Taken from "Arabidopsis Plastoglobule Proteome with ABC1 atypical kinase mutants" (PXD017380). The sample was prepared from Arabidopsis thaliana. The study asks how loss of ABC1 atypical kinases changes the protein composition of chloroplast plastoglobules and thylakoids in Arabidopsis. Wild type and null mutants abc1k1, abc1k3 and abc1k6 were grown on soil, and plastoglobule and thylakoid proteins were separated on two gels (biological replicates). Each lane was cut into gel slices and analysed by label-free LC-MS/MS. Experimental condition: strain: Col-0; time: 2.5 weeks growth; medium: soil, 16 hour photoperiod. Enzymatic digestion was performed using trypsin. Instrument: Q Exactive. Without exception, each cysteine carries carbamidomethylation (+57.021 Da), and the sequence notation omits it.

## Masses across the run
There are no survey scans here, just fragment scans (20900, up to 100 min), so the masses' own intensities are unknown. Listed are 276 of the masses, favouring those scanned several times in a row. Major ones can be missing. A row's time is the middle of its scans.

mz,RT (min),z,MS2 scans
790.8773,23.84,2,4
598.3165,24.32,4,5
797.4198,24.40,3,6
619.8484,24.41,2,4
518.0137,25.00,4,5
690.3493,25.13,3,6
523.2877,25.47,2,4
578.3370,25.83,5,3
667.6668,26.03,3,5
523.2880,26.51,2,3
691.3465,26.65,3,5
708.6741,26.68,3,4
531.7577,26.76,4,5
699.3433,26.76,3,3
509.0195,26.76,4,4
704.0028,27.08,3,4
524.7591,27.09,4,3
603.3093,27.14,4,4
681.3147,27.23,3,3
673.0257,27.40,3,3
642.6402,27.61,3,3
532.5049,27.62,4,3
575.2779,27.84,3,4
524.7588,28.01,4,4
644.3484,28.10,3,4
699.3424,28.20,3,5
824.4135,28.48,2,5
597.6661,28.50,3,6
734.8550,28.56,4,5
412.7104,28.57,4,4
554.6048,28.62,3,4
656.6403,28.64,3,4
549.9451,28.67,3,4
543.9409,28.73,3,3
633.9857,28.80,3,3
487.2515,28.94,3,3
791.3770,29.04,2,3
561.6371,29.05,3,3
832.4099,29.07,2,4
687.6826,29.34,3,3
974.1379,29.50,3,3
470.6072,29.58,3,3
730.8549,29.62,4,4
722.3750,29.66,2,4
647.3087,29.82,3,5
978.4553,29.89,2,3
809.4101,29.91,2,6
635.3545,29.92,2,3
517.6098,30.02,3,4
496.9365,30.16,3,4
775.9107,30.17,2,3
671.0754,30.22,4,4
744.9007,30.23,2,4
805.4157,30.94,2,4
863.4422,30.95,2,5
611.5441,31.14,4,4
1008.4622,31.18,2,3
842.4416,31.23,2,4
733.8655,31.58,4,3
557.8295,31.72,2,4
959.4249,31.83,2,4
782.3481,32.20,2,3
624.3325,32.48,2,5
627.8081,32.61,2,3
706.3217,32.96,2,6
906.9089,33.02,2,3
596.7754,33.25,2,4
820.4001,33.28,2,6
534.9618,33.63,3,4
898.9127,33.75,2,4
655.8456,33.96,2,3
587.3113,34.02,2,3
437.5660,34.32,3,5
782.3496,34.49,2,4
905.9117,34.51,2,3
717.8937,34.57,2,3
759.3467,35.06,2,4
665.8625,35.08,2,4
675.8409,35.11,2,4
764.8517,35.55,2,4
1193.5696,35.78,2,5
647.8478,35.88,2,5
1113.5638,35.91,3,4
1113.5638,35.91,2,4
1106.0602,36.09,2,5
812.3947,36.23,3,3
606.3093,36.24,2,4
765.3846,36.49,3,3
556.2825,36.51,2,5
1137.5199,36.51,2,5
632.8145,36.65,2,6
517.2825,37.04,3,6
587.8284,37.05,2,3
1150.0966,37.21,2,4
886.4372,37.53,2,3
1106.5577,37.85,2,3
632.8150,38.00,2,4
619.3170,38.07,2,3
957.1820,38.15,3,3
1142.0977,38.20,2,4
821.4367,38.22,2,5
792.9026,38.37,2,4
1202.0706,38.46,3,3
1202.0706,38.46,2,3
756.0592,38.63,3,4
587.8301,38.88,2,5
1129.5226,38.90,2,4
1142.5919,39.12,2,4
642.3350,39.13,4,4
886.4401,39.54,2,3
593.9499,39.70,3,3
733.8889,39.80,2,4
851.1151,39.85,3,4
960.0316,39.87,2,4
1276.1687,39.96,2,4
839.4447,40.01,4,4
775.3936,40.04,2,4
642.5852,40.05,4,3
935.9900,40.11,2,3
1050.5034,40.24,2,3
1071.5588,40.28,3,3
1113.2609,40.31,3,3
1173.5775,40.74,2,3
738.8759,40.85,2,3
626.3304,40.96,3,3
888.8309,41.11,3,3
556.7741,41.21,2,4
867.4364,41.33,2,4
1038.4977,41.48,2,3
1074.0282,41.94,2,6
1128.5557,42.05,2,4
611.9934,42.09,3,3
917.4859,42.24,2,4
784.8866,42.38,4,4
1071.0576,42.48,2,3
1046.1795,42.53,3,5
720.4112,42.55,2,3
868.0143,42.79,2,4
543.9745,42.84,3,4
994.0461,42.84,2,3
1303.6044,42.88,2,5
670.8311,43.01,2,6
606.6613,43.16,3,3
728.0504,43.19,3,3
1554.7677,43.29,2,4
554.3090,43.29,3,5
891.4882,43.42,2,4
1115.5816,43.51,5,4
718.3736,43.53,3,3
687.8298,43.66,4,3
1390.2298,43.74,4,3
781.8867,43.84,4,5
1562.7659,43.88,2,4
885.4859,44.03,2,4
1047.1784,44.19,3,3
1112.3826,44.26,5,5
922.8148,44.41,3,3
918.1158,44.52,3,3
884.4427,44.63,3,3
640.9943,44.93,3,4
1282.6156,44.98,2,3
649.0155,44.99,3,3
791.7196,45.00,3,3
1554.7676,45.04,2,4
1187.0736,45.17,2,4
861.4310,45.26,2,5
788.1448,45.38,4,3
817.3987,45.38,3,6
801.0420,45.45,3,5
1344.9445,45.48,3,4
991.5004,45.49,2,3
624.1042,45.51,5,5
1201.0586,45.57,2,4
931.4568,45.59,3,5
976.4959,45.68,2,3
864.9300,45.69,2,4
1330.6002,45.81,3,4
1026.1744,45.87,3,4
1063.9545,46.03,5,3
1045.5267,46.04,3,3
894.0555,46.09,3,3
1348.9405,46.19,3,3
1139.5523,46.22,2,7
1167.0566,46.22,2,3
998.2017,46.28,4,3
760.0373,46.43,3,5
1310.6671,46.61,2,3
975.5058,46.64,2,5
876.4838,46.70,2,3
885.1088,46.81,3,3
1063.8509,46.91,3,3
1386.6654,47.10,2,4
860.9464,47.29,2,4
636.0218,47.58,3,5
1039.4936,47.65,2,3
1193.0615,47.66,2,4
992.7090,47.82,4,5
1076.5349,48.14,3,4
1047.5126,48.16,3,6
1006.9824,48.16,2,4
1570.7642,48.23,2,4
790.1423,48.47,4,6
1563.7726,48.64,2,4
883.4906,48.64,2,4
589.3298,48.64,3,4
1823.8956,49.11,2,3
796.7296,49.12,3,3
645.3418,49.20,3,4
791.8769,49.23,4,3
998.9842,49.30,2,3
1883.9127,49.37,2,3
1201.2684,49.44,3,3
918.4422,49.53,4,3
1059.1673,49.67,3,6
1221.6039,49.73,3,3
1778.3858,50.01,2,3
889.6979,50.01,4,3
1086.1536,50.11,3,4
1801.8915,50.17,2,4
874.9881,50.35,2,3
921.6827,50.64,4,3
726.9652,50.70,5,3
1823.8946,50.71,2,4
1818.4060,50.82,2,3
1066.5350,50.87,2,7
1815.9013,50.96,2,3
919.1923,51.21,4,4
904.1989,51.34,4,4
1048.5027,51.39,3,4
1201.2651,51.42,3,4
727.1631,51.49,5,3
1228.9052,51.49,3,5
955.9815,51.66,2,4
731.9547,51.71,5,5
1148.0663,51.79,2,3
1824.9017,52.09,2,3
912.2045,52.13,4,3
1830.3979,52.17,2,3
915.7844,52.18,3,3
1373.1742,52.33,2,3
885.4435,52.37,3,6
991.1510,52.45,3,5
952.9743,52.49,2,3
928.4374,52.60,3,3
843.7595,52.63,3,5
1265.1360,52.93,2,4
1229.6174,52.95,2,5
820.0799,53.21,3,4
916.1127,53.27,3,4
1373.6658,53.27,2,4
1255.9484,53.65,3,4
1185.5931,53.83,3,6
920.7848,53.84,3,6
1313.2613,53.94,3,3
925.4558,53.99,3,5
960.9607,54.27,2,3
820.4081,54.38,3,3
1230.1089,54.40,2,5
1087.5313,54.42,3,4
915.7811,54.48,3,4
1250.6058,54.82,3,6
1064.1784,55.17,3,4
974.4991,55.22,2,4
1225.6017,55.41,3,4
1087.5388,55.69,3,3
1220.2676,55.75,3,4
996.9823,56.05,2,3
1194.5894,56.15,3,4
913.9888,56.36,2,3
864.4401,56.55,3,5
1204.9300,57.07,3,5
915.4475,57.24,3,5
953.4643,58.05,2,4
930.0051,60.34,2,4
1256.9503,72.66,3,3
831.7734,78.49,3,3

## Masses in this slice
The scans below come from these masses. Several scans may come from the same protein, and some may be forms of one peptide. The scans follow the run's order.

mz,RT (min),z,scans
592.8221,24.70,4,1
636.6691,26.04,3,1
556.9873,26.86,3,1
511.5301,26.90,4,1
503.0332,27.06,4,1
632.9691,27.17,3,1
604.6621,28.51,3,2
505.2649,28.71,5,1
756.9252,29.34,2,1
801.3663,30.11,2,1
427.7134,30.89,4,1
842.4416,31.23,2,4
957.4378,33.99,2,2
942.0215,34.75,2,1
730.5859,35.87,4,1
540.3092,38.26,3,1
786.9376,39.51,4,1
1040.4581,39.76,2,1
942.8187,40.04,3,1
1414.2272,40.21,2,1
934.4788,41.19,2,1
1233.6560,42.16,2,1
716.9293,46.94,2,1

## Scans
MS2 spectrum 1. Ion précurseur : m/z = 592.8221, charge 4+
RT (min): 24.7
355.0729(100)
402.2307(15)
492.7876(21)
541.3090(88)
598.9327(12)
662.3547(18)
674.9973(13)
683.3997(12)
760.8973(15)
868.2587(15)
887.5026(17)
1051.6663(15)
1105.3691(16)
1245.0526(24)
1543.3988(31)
Fragment assignments: 492.7876 = y9++; 541.3090 = y10++; 662.3547 = y6; 887.5026 = y8
What it could be:
1) LKELAVM(ox)QDKDPPPKPYPSAK: 0.90
From: Small ribosomal subunit protein mS23 (Q8LC77)

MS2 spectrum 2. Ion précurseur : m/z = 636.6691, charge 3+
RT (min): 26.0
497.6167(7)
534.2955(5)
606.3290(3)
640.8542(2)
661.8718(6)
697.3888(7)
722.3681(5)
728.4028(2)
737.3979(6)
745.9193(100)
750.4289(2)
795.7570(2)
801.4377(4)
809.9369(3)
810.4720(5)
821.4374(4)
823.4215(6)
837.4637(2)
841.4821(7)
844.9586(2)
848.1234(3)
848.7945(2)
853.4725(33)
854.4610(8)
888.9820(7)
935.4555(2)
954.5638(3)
Fragment assignments: 661.8718 = y12++; 697.3888 = y13++; 737.3979 = y14-NH3++; 745.9193 = y14++; 801.4377 = y15-NH3++; 809.9369 = y15++; 844.9586 = y16-NH3++; 853.4725 = y16++; 888.9820 = y17++
What it could be:
1) MASQPAGNNARPPTVQIR: 0.90
From: Ras-related protein RABD2a (RABD2A, P28188)

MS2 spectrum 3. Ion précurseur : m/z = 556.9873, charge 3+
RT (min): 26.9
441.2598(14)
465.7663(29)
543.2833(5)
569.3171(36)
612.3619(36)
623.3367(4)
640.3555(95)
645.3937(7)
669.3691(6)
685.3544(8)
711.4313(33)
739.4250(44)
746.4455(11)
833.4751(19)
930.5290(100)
Fragment assignments: 441.2598 = b4; 465.7663 = y10++; 543.2833 = int(PSTSVA); 569.3171 = b5; 612.3619 = a6; 640.3555 = b6; 645.3937 = y7; 711.4313 = a7; 739.4250 = b7; 746.4455 = y8; 833.4751 = y9; 930.5290 = y10
What it could be:
1) RNVAQAVPSTSVAAAVK: 0.90
From: Putative DNA-binding protein At1g48610 (At1g48610, Q94AD1)

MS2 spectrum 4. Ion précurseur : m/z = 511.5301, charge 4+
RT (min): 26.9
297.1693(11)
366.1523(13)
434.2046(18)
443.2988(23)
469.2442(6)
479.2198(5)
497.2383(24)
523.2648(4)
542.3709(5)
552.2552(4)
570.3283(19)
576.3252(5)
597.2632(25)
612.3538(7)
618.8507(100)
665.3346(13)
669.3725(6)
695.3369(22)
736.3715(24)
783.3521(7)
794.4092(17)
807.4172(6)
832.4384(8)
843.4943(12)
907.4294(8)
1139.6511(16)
Fragment assignments: 443.2988 = y4; 469.2442 = a6; 479.2198 = b6-H2O; 497.2383 = b6; 542.3709 = y5; 570.3283 = y11++; 618.8507 = y12++; 665.3346 = b8; 736.3715 = b9; 807.4172 = b10; 843.4943 = y8; 1139.6511 = y11
What it could be:
1) GPGGDIPAAAPPAQTAEVPAKK: 0.90
From: Large ribosomal subunit protein eL19y (RPL19C, P49693)

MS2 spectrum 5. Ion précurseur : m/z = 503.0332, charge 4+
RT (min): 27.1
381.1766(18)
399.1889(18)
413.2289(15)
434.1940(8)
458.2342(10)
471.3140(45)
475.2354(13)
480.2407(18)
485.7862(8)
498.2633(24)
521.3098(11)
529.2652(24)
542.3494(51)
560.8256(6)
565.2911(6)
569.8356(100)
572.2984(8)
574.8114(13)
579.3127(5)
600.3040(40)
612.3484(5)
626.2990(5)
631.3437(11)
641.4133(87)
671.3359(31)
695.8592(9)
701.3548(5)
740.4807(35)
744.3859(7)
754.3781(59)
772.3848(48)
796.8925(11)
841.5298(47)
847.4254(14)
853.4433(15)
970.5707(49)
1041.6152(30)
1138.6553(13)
Fragment assignments: 399.1889 = int(PAET); 458.2342 = b4; 471.3140 = y4; 485.7862 = y9++; 521.3098 = y10++; 529.2652 = b5; 542.3494 = y5; 560.8256 = y11-H2O++; 569.8356 = y11++; 600.3040 = b6; 612.3484 = b19+++; 641.4133 = y6; 671.3359 = b7; 740.4807 = y7; 754.3781 = b8-H2O; 772.3848 = b8; 841.5298 = y8; 853.4433 = b9-H2O; 970.5707 = y9; 1041.6152 = y10; 1138.6553 = y11
What it could be:
1) KDDVAAATVPAETVVAPAKR: 0.99
From: Putative DNA-binding protein At1g48610 (At1g48610, Q94AD1)

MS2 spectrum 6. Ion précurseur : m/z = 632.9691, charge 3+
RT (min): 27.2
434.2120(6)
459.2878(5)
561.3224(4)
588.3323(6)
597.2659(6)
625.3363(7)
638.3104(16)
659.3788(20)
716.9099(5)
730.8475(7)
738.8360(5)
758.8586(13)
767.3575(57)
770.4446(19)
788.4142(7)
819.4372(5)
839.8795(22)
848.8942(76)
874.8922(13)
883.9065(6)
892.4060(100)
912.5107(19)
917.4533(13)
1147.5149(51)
Fragment assignments: none made
What it could be: unidentified

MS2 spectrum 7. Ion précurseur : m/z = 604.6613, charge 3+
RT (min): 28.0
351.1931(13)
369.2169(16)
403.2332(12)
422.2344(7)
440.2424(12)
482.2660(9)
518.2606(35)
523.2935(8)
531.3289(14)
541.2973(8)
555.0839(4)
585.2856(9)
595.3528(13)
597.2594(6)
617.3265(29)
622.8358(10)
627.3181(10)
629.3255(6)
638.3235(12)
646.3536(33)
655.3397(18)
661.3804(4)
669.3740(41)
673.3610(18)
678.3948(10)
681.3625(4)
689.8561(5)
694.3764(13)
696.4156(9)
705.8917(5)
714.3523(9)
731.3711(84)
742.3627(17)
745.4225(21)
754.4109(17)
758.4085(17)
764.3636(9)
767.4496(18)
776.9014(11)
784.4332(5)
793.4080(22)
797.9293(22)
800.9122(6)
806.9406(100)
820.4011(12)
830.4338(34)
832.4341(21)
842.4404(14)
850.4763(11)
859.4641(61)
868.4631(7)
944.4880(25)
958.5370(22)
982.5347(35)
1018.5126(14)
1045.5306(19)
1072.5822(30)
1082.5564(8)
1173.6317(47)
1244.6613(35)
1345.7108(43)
Fragment assignments: none made
What it could be: unassigned

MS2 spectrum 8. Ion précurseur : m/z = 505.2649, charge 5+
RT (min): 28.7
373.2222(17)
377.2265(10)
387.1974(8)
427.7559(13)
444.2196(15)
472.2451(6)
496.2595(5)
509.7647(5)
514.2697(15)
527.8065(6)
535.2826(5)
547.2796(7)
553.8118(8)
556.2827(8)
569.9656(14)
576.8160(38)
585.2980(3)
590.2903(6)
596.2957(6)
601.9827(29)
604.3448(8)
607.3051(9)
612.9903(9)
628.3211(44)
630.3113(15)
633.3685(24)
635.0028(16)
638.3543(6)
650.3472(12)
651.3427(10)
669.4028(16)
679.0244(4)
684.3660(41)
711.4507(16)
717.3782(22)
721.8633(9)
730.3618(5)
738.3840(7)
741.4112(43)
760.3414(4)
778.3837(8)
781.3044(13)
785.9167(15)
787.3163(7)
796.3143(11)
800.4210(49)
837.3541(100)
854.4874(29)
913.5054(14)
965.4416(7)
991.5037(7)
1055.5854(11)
Fragment assignments: 427.7559 = y7++; 472.2451 = b5; 496.2595 = y4-H2O; 514.2697 = y4; 527.8065 = y9++; 569.9656 = y15+++; 596.2957 = b11-H2O++; 612.9903 = y16+++; 628.3211 = y5; 684.3660 = y18+++; 717.3782 = y19+++; 721.8633 = y13++; 741.4112 = y6; 778.3837 = b15++; 785.9167 = y14++; 854.4874 = y7
What it could be:
1) TGDVVTIEHKEDGSSLLINHTTR: 0.99
From: 3-isopropylmalate dehydratase small subunit 3 (SSU3, Q9LYT7)

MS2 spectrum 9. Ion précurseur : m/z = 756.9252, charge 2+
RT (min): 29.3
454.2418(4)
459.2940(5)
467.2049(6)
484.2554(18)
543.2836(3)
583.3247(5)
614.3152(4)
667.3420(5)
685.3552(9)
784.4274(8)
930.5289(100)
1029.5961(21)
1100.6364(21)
Against scan 3, the neutral mass is about 156.10 Da lighter. The peaks in common include scan 3's y10. Moved by the same mass: that scan's b6 to 484.2554 (b5 here), b7 to 583.3247 (b6 here).
Fragment assignments: 459.2940 = y5; 484.2554 = b5; 543.2836 = int(PSTSVA); 583.3247 = b6; 930.5289 = y10; 1029.5961 = y11; 1100.6364 = y12
What it could be:
1) NVAQAVPSTSVAAAVK: 0.90
From: Putative DNA-binding protein At1g48610 (At1g48610, Q94AD1)

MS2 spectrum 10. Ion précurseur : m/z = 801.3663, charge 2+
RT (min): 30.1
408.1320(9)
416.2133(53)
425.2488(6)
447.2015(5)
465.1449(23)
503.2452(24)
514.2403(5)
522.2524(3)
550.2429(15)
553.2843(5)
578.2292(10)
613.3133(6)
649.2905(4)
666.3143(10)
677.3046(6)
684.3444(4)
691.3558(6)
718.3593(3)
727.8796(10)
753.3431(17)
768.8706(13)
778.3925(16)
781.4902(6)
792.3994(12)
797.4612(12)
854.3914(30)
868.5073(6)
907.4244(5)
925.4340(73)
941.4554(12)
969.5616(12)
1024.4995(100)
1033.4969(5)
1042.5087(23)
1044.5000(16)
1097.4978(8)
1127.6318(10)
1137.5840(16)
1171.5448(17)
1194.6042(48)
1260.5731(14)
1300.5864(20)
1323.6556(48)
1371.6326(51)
Fragment assignments: 408.1320 = b3; 416.2133 = y4; 465.1449 = b4; 503.2452 = y5; 550.2429 = a5; 578.2292 = b5; 649.2905 = y6-NH3; 666.3143 = y6; 677.3046 = b6; 684.3444 = b7-CH4SO; 753.3431 = y7; 854.3914 = y8; 907.4244 = y9-H2O; 925.4340 = y9; 1024.4995 = y10; 1137.5840 = y11; 1194.6042 = y12; 1323.6556 = y13
What it could be:
1) MM(ox)EGIVATSYSPGDK: 0.60
2) M(ox)MEGIVATSYSPGDK: 0.40
From: Putative H/ACA ribonucleoprotein complex subunit 1-like protein 1 (At3g03920, Q8VZT0)

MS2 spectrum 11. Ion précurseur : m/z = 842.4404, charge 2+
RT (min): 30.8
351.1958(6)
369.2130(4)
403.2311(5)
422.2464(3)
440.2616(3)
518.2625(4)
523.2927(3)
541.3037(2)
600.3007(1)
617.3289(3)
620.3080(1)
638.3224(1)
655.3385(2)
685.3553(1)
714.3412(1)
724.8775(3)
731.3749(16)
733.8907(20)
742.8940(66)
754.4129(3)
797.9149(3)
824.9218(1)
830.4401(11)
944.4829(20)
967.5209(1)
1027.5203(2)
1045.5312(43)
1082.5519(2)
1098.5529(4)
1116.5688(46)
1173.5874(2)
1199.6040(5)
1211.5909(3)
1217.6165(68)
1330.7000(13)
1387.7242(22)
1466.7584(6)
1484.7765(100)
Fragment assignments: 369.2130 = int(PGLT); 403.2311 = y3; 518.2625 = y4; 541.3037 = int(PGLTAT); 600.3007 = y5-NH3; 617.3289 = y5; 685.3553 = y13-H2O++; 714.3412 = y6-NH3; 731.3749 = y6; 733.8907 = y14-H2O++; 742.8940 = y14++; 797.9149 = y15-H2O++; 830.4401 = y7; 944.4829 = y8; 1027.5203 = y9-H2O; 1045.5312 = y9; 1098.5529 = y10-H2O; 1116.5688 = y10; 1199.6040 = y11-H2O; 1217.6165 = y11; 1330.7000 = y12; 1387.7242 = y13; 1466.7584 = y14-H2O; 1484.7765 = y14
What it could be:
1) AQPGLTATNVNVDEVR: 0.99
From: hypothetical protein (AN1_LOCUS6189, A0A654EN28)

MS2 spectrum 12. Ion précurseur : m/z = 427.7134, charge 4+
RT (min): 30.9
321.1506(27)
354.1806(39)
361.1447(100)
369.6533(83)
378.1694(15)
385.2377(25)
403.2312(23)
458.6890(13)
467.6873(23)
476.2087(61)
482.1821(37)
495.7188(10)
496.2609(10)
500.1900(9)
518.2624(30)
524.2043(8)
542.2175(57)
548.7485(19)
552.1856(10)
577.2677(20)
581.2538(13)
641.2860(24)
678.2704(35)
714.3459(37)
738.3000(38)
Fragment assignments: 321.1506 = y5++; 354.1806 = b4; 369.6533 = y6-NH3++; 378.1694 = y6++; 403.2312 = y3; 476.2087 = y8-NH3++; 524.2043 = y4-H2O; 542.2175 = y4; 641.2860 = y5; 738.3000 = y6-NH3
What it could be:
1) AQPGLTATNVNVDEVR with an aluminium ion in place of three protons (+23.958 Da) (unlocalised): 0.40
From: hypothetical protein (AN1_LOCUS6189, A0A654EN28), if the peptide is right

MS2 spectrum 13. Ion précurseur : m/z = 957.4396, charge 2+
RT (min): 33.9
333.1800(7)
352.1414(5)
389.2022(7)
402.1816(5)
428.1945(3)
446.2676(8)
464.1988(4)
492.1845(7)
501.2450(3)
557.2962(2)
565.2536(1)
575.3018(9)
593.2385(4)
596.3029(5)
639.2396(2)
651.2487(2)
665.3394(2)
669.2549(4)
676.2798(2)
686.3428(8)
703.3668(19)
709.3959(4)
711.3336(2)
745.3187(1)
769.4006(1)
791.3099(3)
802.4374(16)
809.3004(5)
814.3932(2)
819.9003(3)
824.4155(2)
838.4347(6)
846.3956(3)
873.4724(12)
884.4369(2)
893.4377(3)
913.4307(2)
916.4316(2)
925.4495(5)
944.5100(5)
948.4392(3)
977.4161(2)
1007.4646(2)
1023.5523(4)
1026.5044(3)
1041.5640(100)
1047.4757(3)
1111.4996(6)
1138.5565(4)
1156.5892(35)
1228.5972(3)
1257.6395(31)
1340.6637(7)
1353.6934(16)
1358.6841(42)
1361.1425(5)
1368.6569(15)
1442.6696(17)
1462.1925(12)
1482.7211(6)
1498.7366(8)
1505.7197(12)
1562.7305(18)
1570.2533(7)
Fragment assignments: 333.1800 = y3; 446.2676 = y4; 557.2962 = y5-H2O; 575.3018 = y5; 593.2385 = b6-CH4SO; 596.3029 = int(PAAVQE); 639.2396 = b6-H2O; 686.3428 = y6-NH3; 703.3668 = y6; 802.4374 = y7; 846.3956 = y16-H2O++; 873.4724 = y8; 944.5100 = y9; 948.4392 = parent-H2O++; 1023.5523 = y10-H2O; 1041.5640 = y10; 1156.5892 = y11; 1257.6395 = y12; 1340.6637 = y13-H2O; 1358.6841 = y13; 1505.7197 = y14; 1562.7305 = y15
What it could be:
1) GM(ox)FGM(ox)TTDPAAVQELEGK: 0.99
From: Glutathione S-transferase F8, chloroplastic (GSTF8, Q96266)

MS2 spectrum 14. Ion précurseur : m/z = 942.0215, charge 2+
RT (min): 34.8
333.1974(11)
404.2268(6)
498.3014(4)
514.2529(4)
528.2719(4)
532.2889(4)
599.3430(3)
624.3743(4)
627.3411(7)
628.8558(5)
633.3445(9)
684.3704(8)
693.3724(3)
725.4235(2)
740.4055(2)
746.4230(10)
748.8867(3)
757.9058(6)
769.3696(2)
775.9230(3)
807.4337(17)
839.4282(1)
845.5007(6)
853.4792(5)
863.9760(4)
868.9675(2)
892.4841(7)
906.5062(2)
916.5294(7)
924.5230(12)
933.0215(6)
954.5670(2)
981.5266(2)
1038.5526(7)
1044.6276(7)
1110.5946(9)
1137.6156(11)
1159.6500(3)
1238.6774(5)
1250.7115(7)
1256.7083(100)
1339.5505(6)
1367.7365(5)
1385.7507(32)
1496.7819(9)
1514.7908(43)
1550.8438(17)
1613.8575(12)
Fragment assignments: 333.1974 = y2; 404.2268 = y3; 498.3014 = b5; 532.2889 = y4; 599.3430 = a6; 624.3743 = int(PDKAVL); 627.3411 = b6; 628.8558 = y11++; 633.3445 = y5; 684.3704 = y12-H2O++; 693.3724 = y12++; 740.4055 = b14++; 746.4230 = y6; 748.8867 = y13-H2O++; 757.9058 = y13++; 775.9230 = b15++; 807.4337 = y14++; 839.4282 = b8; 845.5007 = y7; 863.9760 = y15++; 868.9675 = b16++; 892.4841 = y16++; 916.5294 = y8; 933.0215 = parent-H2O++; 1038.5526 = b10; 1044.6276 = y9; 1137.6156 = b11; 1159.6500 = y10; 1238.6774 = y11-H2O; 1250.7115 = b12; 1256.7083 = y11; 1367.7365 = y12-H2O; 1385.7507 = y12; 1496.7819 = y13-H2O; 1514.7908 = y13; 1550.8438 = b15; 1613.8575 = y14
What it could be:
1) VGIVEEPDKAVLTQAWK: 0.99
From: Bifunctional monothiol glutaredoxin-S16, chloroplastic (GRXS16, Q8H7F6)

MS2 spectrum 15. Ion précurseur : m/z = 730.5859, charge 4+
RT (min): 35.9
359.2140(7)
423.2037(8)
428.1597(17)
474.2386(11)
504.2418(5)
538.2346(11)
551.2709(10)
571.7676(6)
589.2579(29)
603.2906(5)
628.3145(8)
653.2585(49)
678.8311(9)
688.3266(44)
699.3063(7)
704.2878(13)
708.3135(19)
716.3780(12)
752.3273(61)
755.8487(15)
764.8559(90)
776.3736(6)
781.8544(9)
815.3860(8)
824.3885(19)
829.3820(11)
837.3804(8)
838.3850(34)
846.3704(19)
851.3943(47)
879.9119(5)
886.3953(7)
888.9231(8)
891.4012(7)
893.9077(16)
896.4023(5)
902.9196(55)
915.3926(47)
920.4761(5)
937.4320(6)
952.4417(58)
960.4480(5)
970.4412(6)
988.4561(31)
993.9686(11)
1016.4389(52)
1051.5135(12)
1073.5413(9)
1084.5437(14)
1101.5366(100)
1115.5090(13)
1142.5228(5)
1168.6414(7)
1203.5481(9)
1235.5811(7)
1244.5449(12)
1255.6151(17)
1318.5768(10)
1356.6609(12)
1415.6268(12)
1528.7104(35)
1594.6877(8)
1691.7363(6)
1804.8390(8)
Fragment assignments: 423.2037 = y3; 538.2346 = y4; 551.2709 = b10++; 589.2579 = y5-CH4SO; 603.2906 = int(PDSFR); 628.3145 = b12++; 653.2585 = y5; 678.8311 = b13++; 688.3266 = y6-CH4SO; 716.3780 = b6; 752.3273 = y6; 755.8487 = b15-H2O++; 764.8559 = b15++; 829.3820 = b16-H2O++; 838.3850 = b16++; 851.3943 = y7-CH4SO; 893.9077 = b17-H2O++; 902.9196 = b17++; 915.3926 = y7; 952.4417 = b18++; 993.9686 = b19-H2O++; 1016.4389 = y8; 1051.5135 = y9-CH4SO; 1073.5413 = a10; 1101.5366 = b10; 1115.5090 = y9; 1244.5449 = y10; 1255.6151 = b12; 1356.6609 = b13; 1528.7104 = b15; 1804.8390 = b17
What it could be:
1) LPDSFRPSSNPGTGDFEVTYVDDTM(ox)R: 0.99
From: Plastid-lipid-associated protein 6, chloroplastic (PAP6, Q9LW57)

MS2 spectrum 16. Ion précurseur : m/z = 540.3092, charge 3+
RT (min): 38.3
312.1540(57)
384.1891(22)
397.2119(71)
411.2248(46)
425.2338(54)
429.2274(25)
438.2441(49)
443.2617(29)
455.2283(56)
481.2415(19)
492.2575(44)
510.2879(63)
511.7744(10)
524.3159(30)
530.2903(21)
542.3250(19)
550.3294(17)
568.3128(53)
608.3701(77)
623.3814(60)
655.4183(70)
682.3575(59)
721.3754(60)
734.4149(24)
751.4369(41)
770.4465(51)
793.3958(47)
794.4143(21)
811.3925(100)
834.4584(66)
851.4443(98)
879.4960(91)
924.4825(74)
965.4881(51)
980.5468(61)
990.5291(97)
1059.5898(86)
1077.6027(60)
Fragment assignments: 397.2119 = y3; 425.2338 = b4-H2O; 443.2617 = b4; 455.2283 = int(PTGAQ); 510.2879 = y4; 524.3159 = b5-H2O; 530.2903 = y10-H2O++; 542.3250 = b5; 568.3128 = int(PTGAQI); 623.3814 = y5; 734.4149 = y6-NH3; 751.4369 = y6; 879.4960 = y8; 980.5468 = y9; 1059.5898 = y10-H2O; 1077.6027 = y10
What it could be:
1) IDITVPTGAQIIYSK: 0.99
From: 20 kDa chaperonin, chloroplastic (CPN20, O65282)

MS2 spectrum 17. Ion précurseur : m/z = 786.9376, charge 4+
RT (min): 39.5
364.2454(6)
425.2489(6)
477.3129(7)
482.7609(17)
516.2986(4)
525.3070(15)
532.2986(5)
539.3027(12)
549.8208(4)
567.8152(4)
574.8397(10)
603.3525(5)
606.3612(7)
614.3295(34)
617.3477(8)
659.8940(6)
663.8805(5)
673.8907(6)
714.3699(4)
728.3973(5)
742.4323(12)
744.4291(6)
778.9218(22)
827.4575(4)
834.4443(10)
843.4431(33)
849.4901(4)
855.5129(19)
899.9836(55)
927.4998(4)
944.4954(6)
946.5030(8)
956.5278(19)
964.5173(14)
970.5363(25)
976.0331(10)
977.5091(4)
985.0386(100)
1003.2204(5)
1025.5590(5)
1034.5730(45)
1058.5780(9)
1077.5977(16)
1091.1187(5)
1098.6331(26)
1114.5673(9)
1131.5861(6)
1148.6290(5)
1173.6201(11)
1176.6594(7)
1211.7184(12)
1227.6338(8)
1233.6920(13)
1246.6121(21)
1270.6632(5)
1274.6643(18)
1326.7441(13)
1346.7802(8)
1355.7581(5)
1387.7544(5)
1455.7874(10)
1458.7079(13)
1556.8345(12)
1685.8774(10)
Fragment assignments: 425.2489 = b7++; 482.7609 = b8++; 539.3027 = b9++; 549.8208 = y9++; 606.3612 = y10++; 614.3295 = y5; 617.3477 = b11++; 663.8805 = y11++; 673.8907 = b12++; 728.3973 = y12++; 778.9218 = y13++; 834.4443 = y14-H2O++; 843.4431 = y14++; 849.4901 = b7; 855.5129 = y7; 899.9836 = y15++; 946.5030 = b8-H2O; 956.5278 = y16++; 964.5173 = b8; 970.5363 = y8; 976.0331 = y17-H2O++; 985.0386 = y17++; 1003.2204 = y26+++; 1025.5590 = y18-H2O++; 1034.5730 = y18++; 1077.5977 = b9; 1091.1187 = y19++; 1098.6331 = y9; 1148.6290 = y20++; 1176.6594 = b10; 1211.7184 = y10; 1233.6920 = b11; 1270.6632 = y22++; 1326.7441 = y11; 1346.7802 = b12; 1455.7874 = y12; 1556.8345 = y13; 1685.8774 = y14
What it could be:
1) HLILKEDDIVGILETEDIKDLKPLNDR: 0.99
From: 20 kDa chaperonin, chloroplastic (CPN20, O65282)
Looks chimeric with: IALTDNSIVEQALGK, 2+, precursor 786.44. Ions: 744.4291 = y7; 1173.6201 = y11; 1274.6643 = y12; 1387.7544 = y13

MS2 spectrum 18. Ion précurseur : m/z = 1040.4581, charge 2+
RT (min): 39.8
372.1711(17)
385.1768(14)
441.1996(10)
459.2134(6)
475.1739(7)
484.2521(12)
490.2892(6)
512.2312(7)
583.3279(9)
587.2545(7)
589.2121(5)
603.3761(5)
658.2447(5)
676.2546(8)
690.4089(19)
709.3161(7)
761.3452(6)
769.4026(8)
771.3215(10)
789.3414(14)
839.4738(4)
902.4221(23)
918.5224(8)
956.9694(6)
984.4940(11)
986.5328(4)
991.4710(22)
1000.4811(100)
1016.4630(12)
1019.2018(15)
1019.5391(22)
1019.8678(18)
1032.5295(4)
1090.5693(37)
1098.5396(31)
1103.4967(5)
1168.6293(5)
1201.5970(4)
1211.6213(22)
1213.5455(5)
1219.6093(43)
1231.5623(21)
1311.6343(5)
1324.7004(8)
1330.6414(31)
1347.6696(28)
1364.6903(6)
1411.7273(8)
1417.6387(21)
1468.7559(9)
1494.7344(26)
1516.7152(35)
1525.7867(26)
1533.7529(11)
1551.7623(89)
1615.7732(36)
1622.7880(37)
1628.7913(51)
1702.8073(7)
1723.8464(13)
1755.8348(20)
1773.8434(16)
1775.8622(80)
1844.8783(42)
Fragment assignments: none made
What it could be: no confident match
Part of the spectrum fits: DIETAGFQEGDEVSLETLK, 2+, precursor 1041.00. Ions: 490.2892 = y4; 1090.5693 = y10; 1219.6093 = y11; 1347.6696 = y12; 1494.7344 = y13; 1551.7623 = y14; 1622.7880 = y15; 1723.8464 = y16

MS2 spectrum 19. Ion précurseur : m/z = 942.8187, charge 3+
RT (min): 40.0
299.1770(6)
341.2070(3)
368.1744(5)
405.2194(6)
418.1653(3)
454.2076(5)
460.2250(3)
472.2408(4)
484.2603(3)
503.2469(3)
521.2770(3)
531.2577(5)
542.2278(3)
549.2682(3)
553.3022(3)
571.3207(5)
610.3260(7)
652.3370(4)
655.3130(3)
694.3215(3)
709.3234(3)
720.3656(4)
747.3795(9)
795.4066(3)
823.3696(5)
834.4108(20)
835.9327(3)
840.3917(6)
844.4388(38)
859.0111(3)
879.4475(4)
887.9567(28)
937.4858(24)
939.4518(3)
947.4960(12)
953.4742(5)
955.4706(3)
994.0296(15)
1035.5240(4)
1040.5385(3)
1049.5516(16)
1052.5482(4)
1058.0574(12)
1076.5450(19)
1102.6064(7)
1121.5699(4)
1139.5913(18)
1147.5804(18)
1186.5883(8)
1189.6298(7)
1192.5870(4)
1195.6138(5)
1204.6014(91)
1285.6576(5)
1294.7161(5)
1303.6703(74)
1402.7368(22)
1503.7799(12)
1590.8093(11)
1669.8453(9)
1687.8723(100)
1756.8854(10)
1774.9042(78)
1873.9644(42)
Fragment assignments: 299.1770 = b3; 521.2770 = a5; 531.2577 = b5-H2O; 542.2278 = int(SYYQ); 549.2682 = b5; 610.3260 = y5; 652.3370 = y12++; 694.3215 = b6-H2O; 747.3795 = y6; 823.3696 = b7-NH3; 834.4108 = y7; 835.9327 = y16-NH3++; 840.3917 = b7; 844.4388 = y16++; 879.4475 = y17-NH3++; 887.9567 = y17++; 937.4858 = y18++; 947.4960 = y8; 953.4742 = b8; 994.0296 = y19++; 1035.5240 = b9-NH3; 1049.5516 = y20-NH3++; 1052.5482 = b9; 1058.0574 = y20++; 1076.5450 = y9; 1121.5699 = b10-H2O; 1139.5913 = b10; 1147.5804 = y10; 1186.5883 = y11-H2O; 1204.6014 = y11; 1285.6576 = y12-H2O; 1303.6703 = y12; 1402.7368 = y13; 1503.7799 = y14; 1590.8093 = y15; 1669.8453 = y16-H2O; 1687.8723 = y16; 1756.8854 = y17-H2O; 1774.9042 = y17; 1873.9644 = y18
What it could be:
1) LNASYYQIVSPSTVVGAEISHNFTTK: 0.99
From: Mitochondrial outer membrane protein porin 3 (VDAC3, Q9SMX3)

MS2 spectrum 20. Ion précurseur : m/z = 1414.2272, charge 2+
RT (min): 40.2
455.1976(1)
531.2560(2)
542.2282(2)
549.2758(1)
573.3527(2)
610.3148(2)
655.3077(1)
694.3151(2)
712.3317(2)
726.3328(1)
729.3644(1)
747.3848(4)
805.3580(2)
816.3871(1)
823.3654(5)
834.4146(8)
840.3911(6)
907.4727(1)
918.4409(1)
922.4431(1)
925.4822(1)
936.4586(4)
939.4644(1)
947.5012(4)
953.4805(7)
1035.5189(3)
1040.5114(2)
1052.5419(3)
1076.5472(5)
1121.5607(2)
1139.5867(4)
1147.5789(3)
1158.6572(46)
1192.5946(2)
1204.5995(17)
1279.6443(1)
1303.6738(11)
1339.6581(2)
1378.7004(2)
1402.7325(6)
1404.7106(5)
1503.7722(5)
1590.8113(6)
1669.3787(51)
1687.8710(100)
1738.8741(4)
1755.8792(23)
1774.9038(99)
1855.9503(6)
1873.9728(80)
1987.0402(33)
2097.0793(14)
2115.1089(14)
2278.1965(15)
Fragment assignments: 455.1976 = int(YYQ); 531.2560 = b5-H2O; 542.2282 = int(SYYQ); 549.2758 = b5; 610.3148 = y5; 694.3151 = b6-H2O; 712.3317 = b6; 729.3644 = y6-H2O; 747.3848 = y6; 816.3871 = y7-H2O; 823.3654 = b7-NH3; 834.4146 = y7; 840.3911 = b7; 925.4822 = a8; 936.4586 = b8-NH3; 947.5012 = y8; 953.4805 = b8; 1035.5189 = b9-NH3; 1052.5419 = b9; 1076.5472 = y9; 1121.5607 = b10-H2O; 1139.5867 = b10; 1147.5789 = y10; 1204.5995 = y11; 1303.6738 = y12; 1402.7325 = y13; 1404.7106 = parent-H2O++; 1503.7722 = y14; 1590.8113 = y15; 1687.8710 = y16; 1774.9038 = y17; 1855.9503 = y18-H2O; 1873.9728 = y18; 1987.0402 = y19; 2097.0793 = y20-H2O; 2115.1089 = y20; 2278.1965 = y21
What it could be:
1) LNASYYQIVSPSTVVGAEISHNFTTK as its M+1 isotope: 0.99
From: Mitochondrial outer membrane protein porin 3 (VDAC3, Q9SMX3)

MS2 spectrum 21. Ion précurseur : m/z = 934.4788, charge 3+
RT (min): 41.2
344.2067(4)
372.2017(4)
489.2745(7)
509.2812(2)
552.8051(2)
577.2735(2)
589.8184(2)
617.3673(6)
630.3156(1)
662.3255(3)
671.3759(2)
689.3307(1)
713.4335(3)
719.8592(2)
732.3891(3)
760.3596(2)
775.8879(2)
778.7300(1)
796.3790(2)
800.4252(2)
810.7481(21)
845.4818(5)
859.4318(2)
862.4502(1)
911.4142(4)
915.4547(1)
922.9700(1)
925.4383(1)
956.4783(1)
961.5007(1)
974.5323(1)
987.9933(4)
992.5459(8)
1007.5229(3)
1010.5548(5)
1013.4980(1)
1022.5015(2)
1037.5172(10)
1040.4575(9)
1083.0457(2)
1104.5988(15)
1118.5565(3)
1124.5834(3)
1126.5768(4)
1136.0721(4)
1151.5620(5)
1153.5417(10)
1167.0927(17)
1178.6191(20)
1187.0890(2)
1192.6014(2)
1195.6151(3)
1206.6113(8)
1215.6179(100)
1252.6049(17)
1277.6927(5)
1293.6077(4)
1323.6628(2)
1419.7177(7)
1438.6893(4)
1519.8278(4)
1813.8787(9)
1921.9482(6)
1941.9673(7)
Fragment assignments: 489.2745 = y5; 589.8184 = y10++; 617.3673 = y6; 732.3891 = y7; 845.4818 = y8; 862.4502 = b10-H2O; 974.5323 = y9-H2O; 992.5459 = y9; 1083.0457 = y20++; 1118.5565 = y21++; 1167.0927 = y22++; 1178.6191 = y10; 1206.6113 = y23-H2O++; 1215.6179 = y23++; 1277.6927 = y11; 1519.8278 = y13; 1921.9482 = y17
What it could be:
1) TGNVPPAGSVSAEDELVWFLDKPASSK: 0.99
From: 6-phosphogluconolactonase 3, chloroplastic (PGL3, Q84WW2)

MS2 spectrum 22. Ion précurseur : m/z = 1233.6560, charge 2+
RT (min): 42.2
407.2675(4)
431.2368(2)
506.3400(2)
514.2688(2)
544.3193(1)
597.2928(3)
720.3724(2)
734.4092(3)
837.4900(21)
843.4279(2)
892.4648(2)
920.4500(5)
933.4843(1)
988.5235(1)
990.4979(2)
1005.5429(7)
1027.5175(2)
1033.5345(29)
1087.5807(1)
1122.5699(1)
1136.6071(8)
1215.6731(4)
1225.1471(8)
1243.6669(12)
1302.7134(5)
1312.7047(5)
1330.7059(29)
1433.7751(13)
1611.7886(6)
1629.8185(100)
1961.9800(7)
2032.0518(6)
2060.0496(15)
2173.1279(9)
Fragment assignments: 407.2675 = y3; 506.3400 = y4; 514.2688 = b4; 544.3193 = int(PSFVL); 597.2928 = int(PLSPSD); 837.4900 = y7; 920.4500 = b8; 1005.5429 = a9; 1033.5345 = b9; 1136.6071 = y10; 1215.6731 = a11; 1225.1471 = parent-NH3++; 1243.6669 = b11; 1302.7134 = a12; 1312.7047 = b12-H2O; 1330.7059 = b12; 1433.7751 = y13; 1629.8185 = b15; 2032.0518 = a19; 2060.0496 = b19; 2173.1279 = b20
What it could be:
1) REVEVGSYLPLSPSDPSFVLFK: 0.90
From: PsbP domain-containing protein 6, chloroplastic (PPD6, Q9LXX5)

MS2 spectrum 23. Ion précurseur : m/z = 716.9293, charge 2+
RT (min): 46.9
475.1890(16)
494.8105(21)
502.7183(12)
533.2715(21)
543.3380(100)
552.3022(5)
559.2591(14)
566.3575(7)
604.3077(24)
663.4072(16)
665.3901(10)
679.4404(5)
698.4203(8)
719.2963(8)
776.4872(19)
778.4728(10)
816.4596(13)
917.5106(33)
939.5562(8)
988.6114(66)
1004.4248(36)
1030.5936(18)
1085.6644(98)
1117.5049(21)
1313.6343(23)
Fragment assignments: 494.8105 = y8++; 543.3380 = y9++; 552.3022 = y4; 566.3575 = int(PLILE); 663.4072 = int(PPLILE); 665.3901 = y5; 679.4404 = int(PLILEL); 778.4728 = y6; 988.6114 = y8; 1085.6644 = y9
What it could be:
1) SLFPPLILELYK: 0.90
From: hypothetical protein (At4g01995, A0A654FL43)

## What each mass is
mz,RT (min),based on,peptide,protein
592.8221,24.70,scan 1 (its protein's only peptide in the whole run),LKELAVM(ox)QDKDPPPKPYPSAK,Small ribosomal subunit protein mS23 (Q8LC77) (rests on one peptide)
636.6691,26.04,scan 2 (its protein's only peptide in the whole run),MASQPAGNNARPPTVQIR,RABD2A (rests on one peptide)
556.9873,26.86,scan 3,RNVAQAVPSTSVAAAVK,At1g48610
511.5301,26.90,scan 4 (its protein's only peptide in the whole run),GPGGDIPAAAPPAQTAEVPAKK,RPL19C (rests on one peptide)
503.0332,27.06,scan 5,KDDVAAATVPAETVVAPAKR,At1g48610
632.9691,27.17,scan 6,no label,-
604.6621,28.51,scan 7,no label,-
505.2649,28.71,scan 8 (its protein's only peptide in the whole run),TGDVVTIEHKEDGSSLLINHTTR,SSU3 (rests on one peptide)
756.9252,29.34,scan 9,NVAQAVPSTSVAAAVK,At1g48610
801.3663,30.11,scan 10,MM(ox)EGIVATSYSPGDK (site uncertain),At3g03920
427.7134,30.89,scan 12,AQPGLTATNVNVDEVR with an aluminium ion in place of three protons (+23.958 Da) (unlocalised) (only a guess),"hypothetical protein (A0A654EN28), if the peptide is right"
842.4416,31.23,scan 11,AQPGLTATNVNVDEVR,hypothetical protein (A0A654EN28)
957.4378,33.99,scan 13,GM(ox)FGM(ox)TTDPAAVQELEGK,GSTF8
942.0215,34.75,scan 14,VGIVEEPDKAVLTQAWK,GRXS16
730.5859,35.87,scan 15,LPDSFRPSSNPGTGDFEVTYVDDTM(ox)R,PAP6
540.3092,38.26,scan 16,IDITVPTGAQIIYSK,CPN20
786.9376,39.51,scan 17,HLILKEDDIVGILETEDIKDLKPLNDR,CPN20
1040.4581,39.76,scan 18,no label,-
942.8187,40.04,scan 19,LNASYYQIVSPSTVVGAEISHNFTTK,VDAC3
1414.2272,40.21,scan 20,LNASYYQIVSPSTVVGAEISHNFTTK as its M+1 isotope,VDAC3
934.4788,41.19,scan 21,TGNVPPAGSVSAEDELVWFLDKPASSK,PGL3
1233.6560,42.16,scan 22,REVEVGSYLPLSPSDPSFVLFK,PPD6
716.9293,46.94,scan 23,SLFPPLILELYK,hypothetical protein (A0A654FL43)

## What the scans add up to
- Scans 3, 5 and 9: 3 peptides of Putative DNA-binding protein At1g48610 (At1g48610, Q94AD1). These scans cover residues 78-94 and 125-144 of its 212 residues.
- Scans 16 and 17: 2 peptides of 20 kDa chaperonin, chloroplastic (CPN20, O65282). These scans cover residues 113-127 and 140-166 of its 253 residues.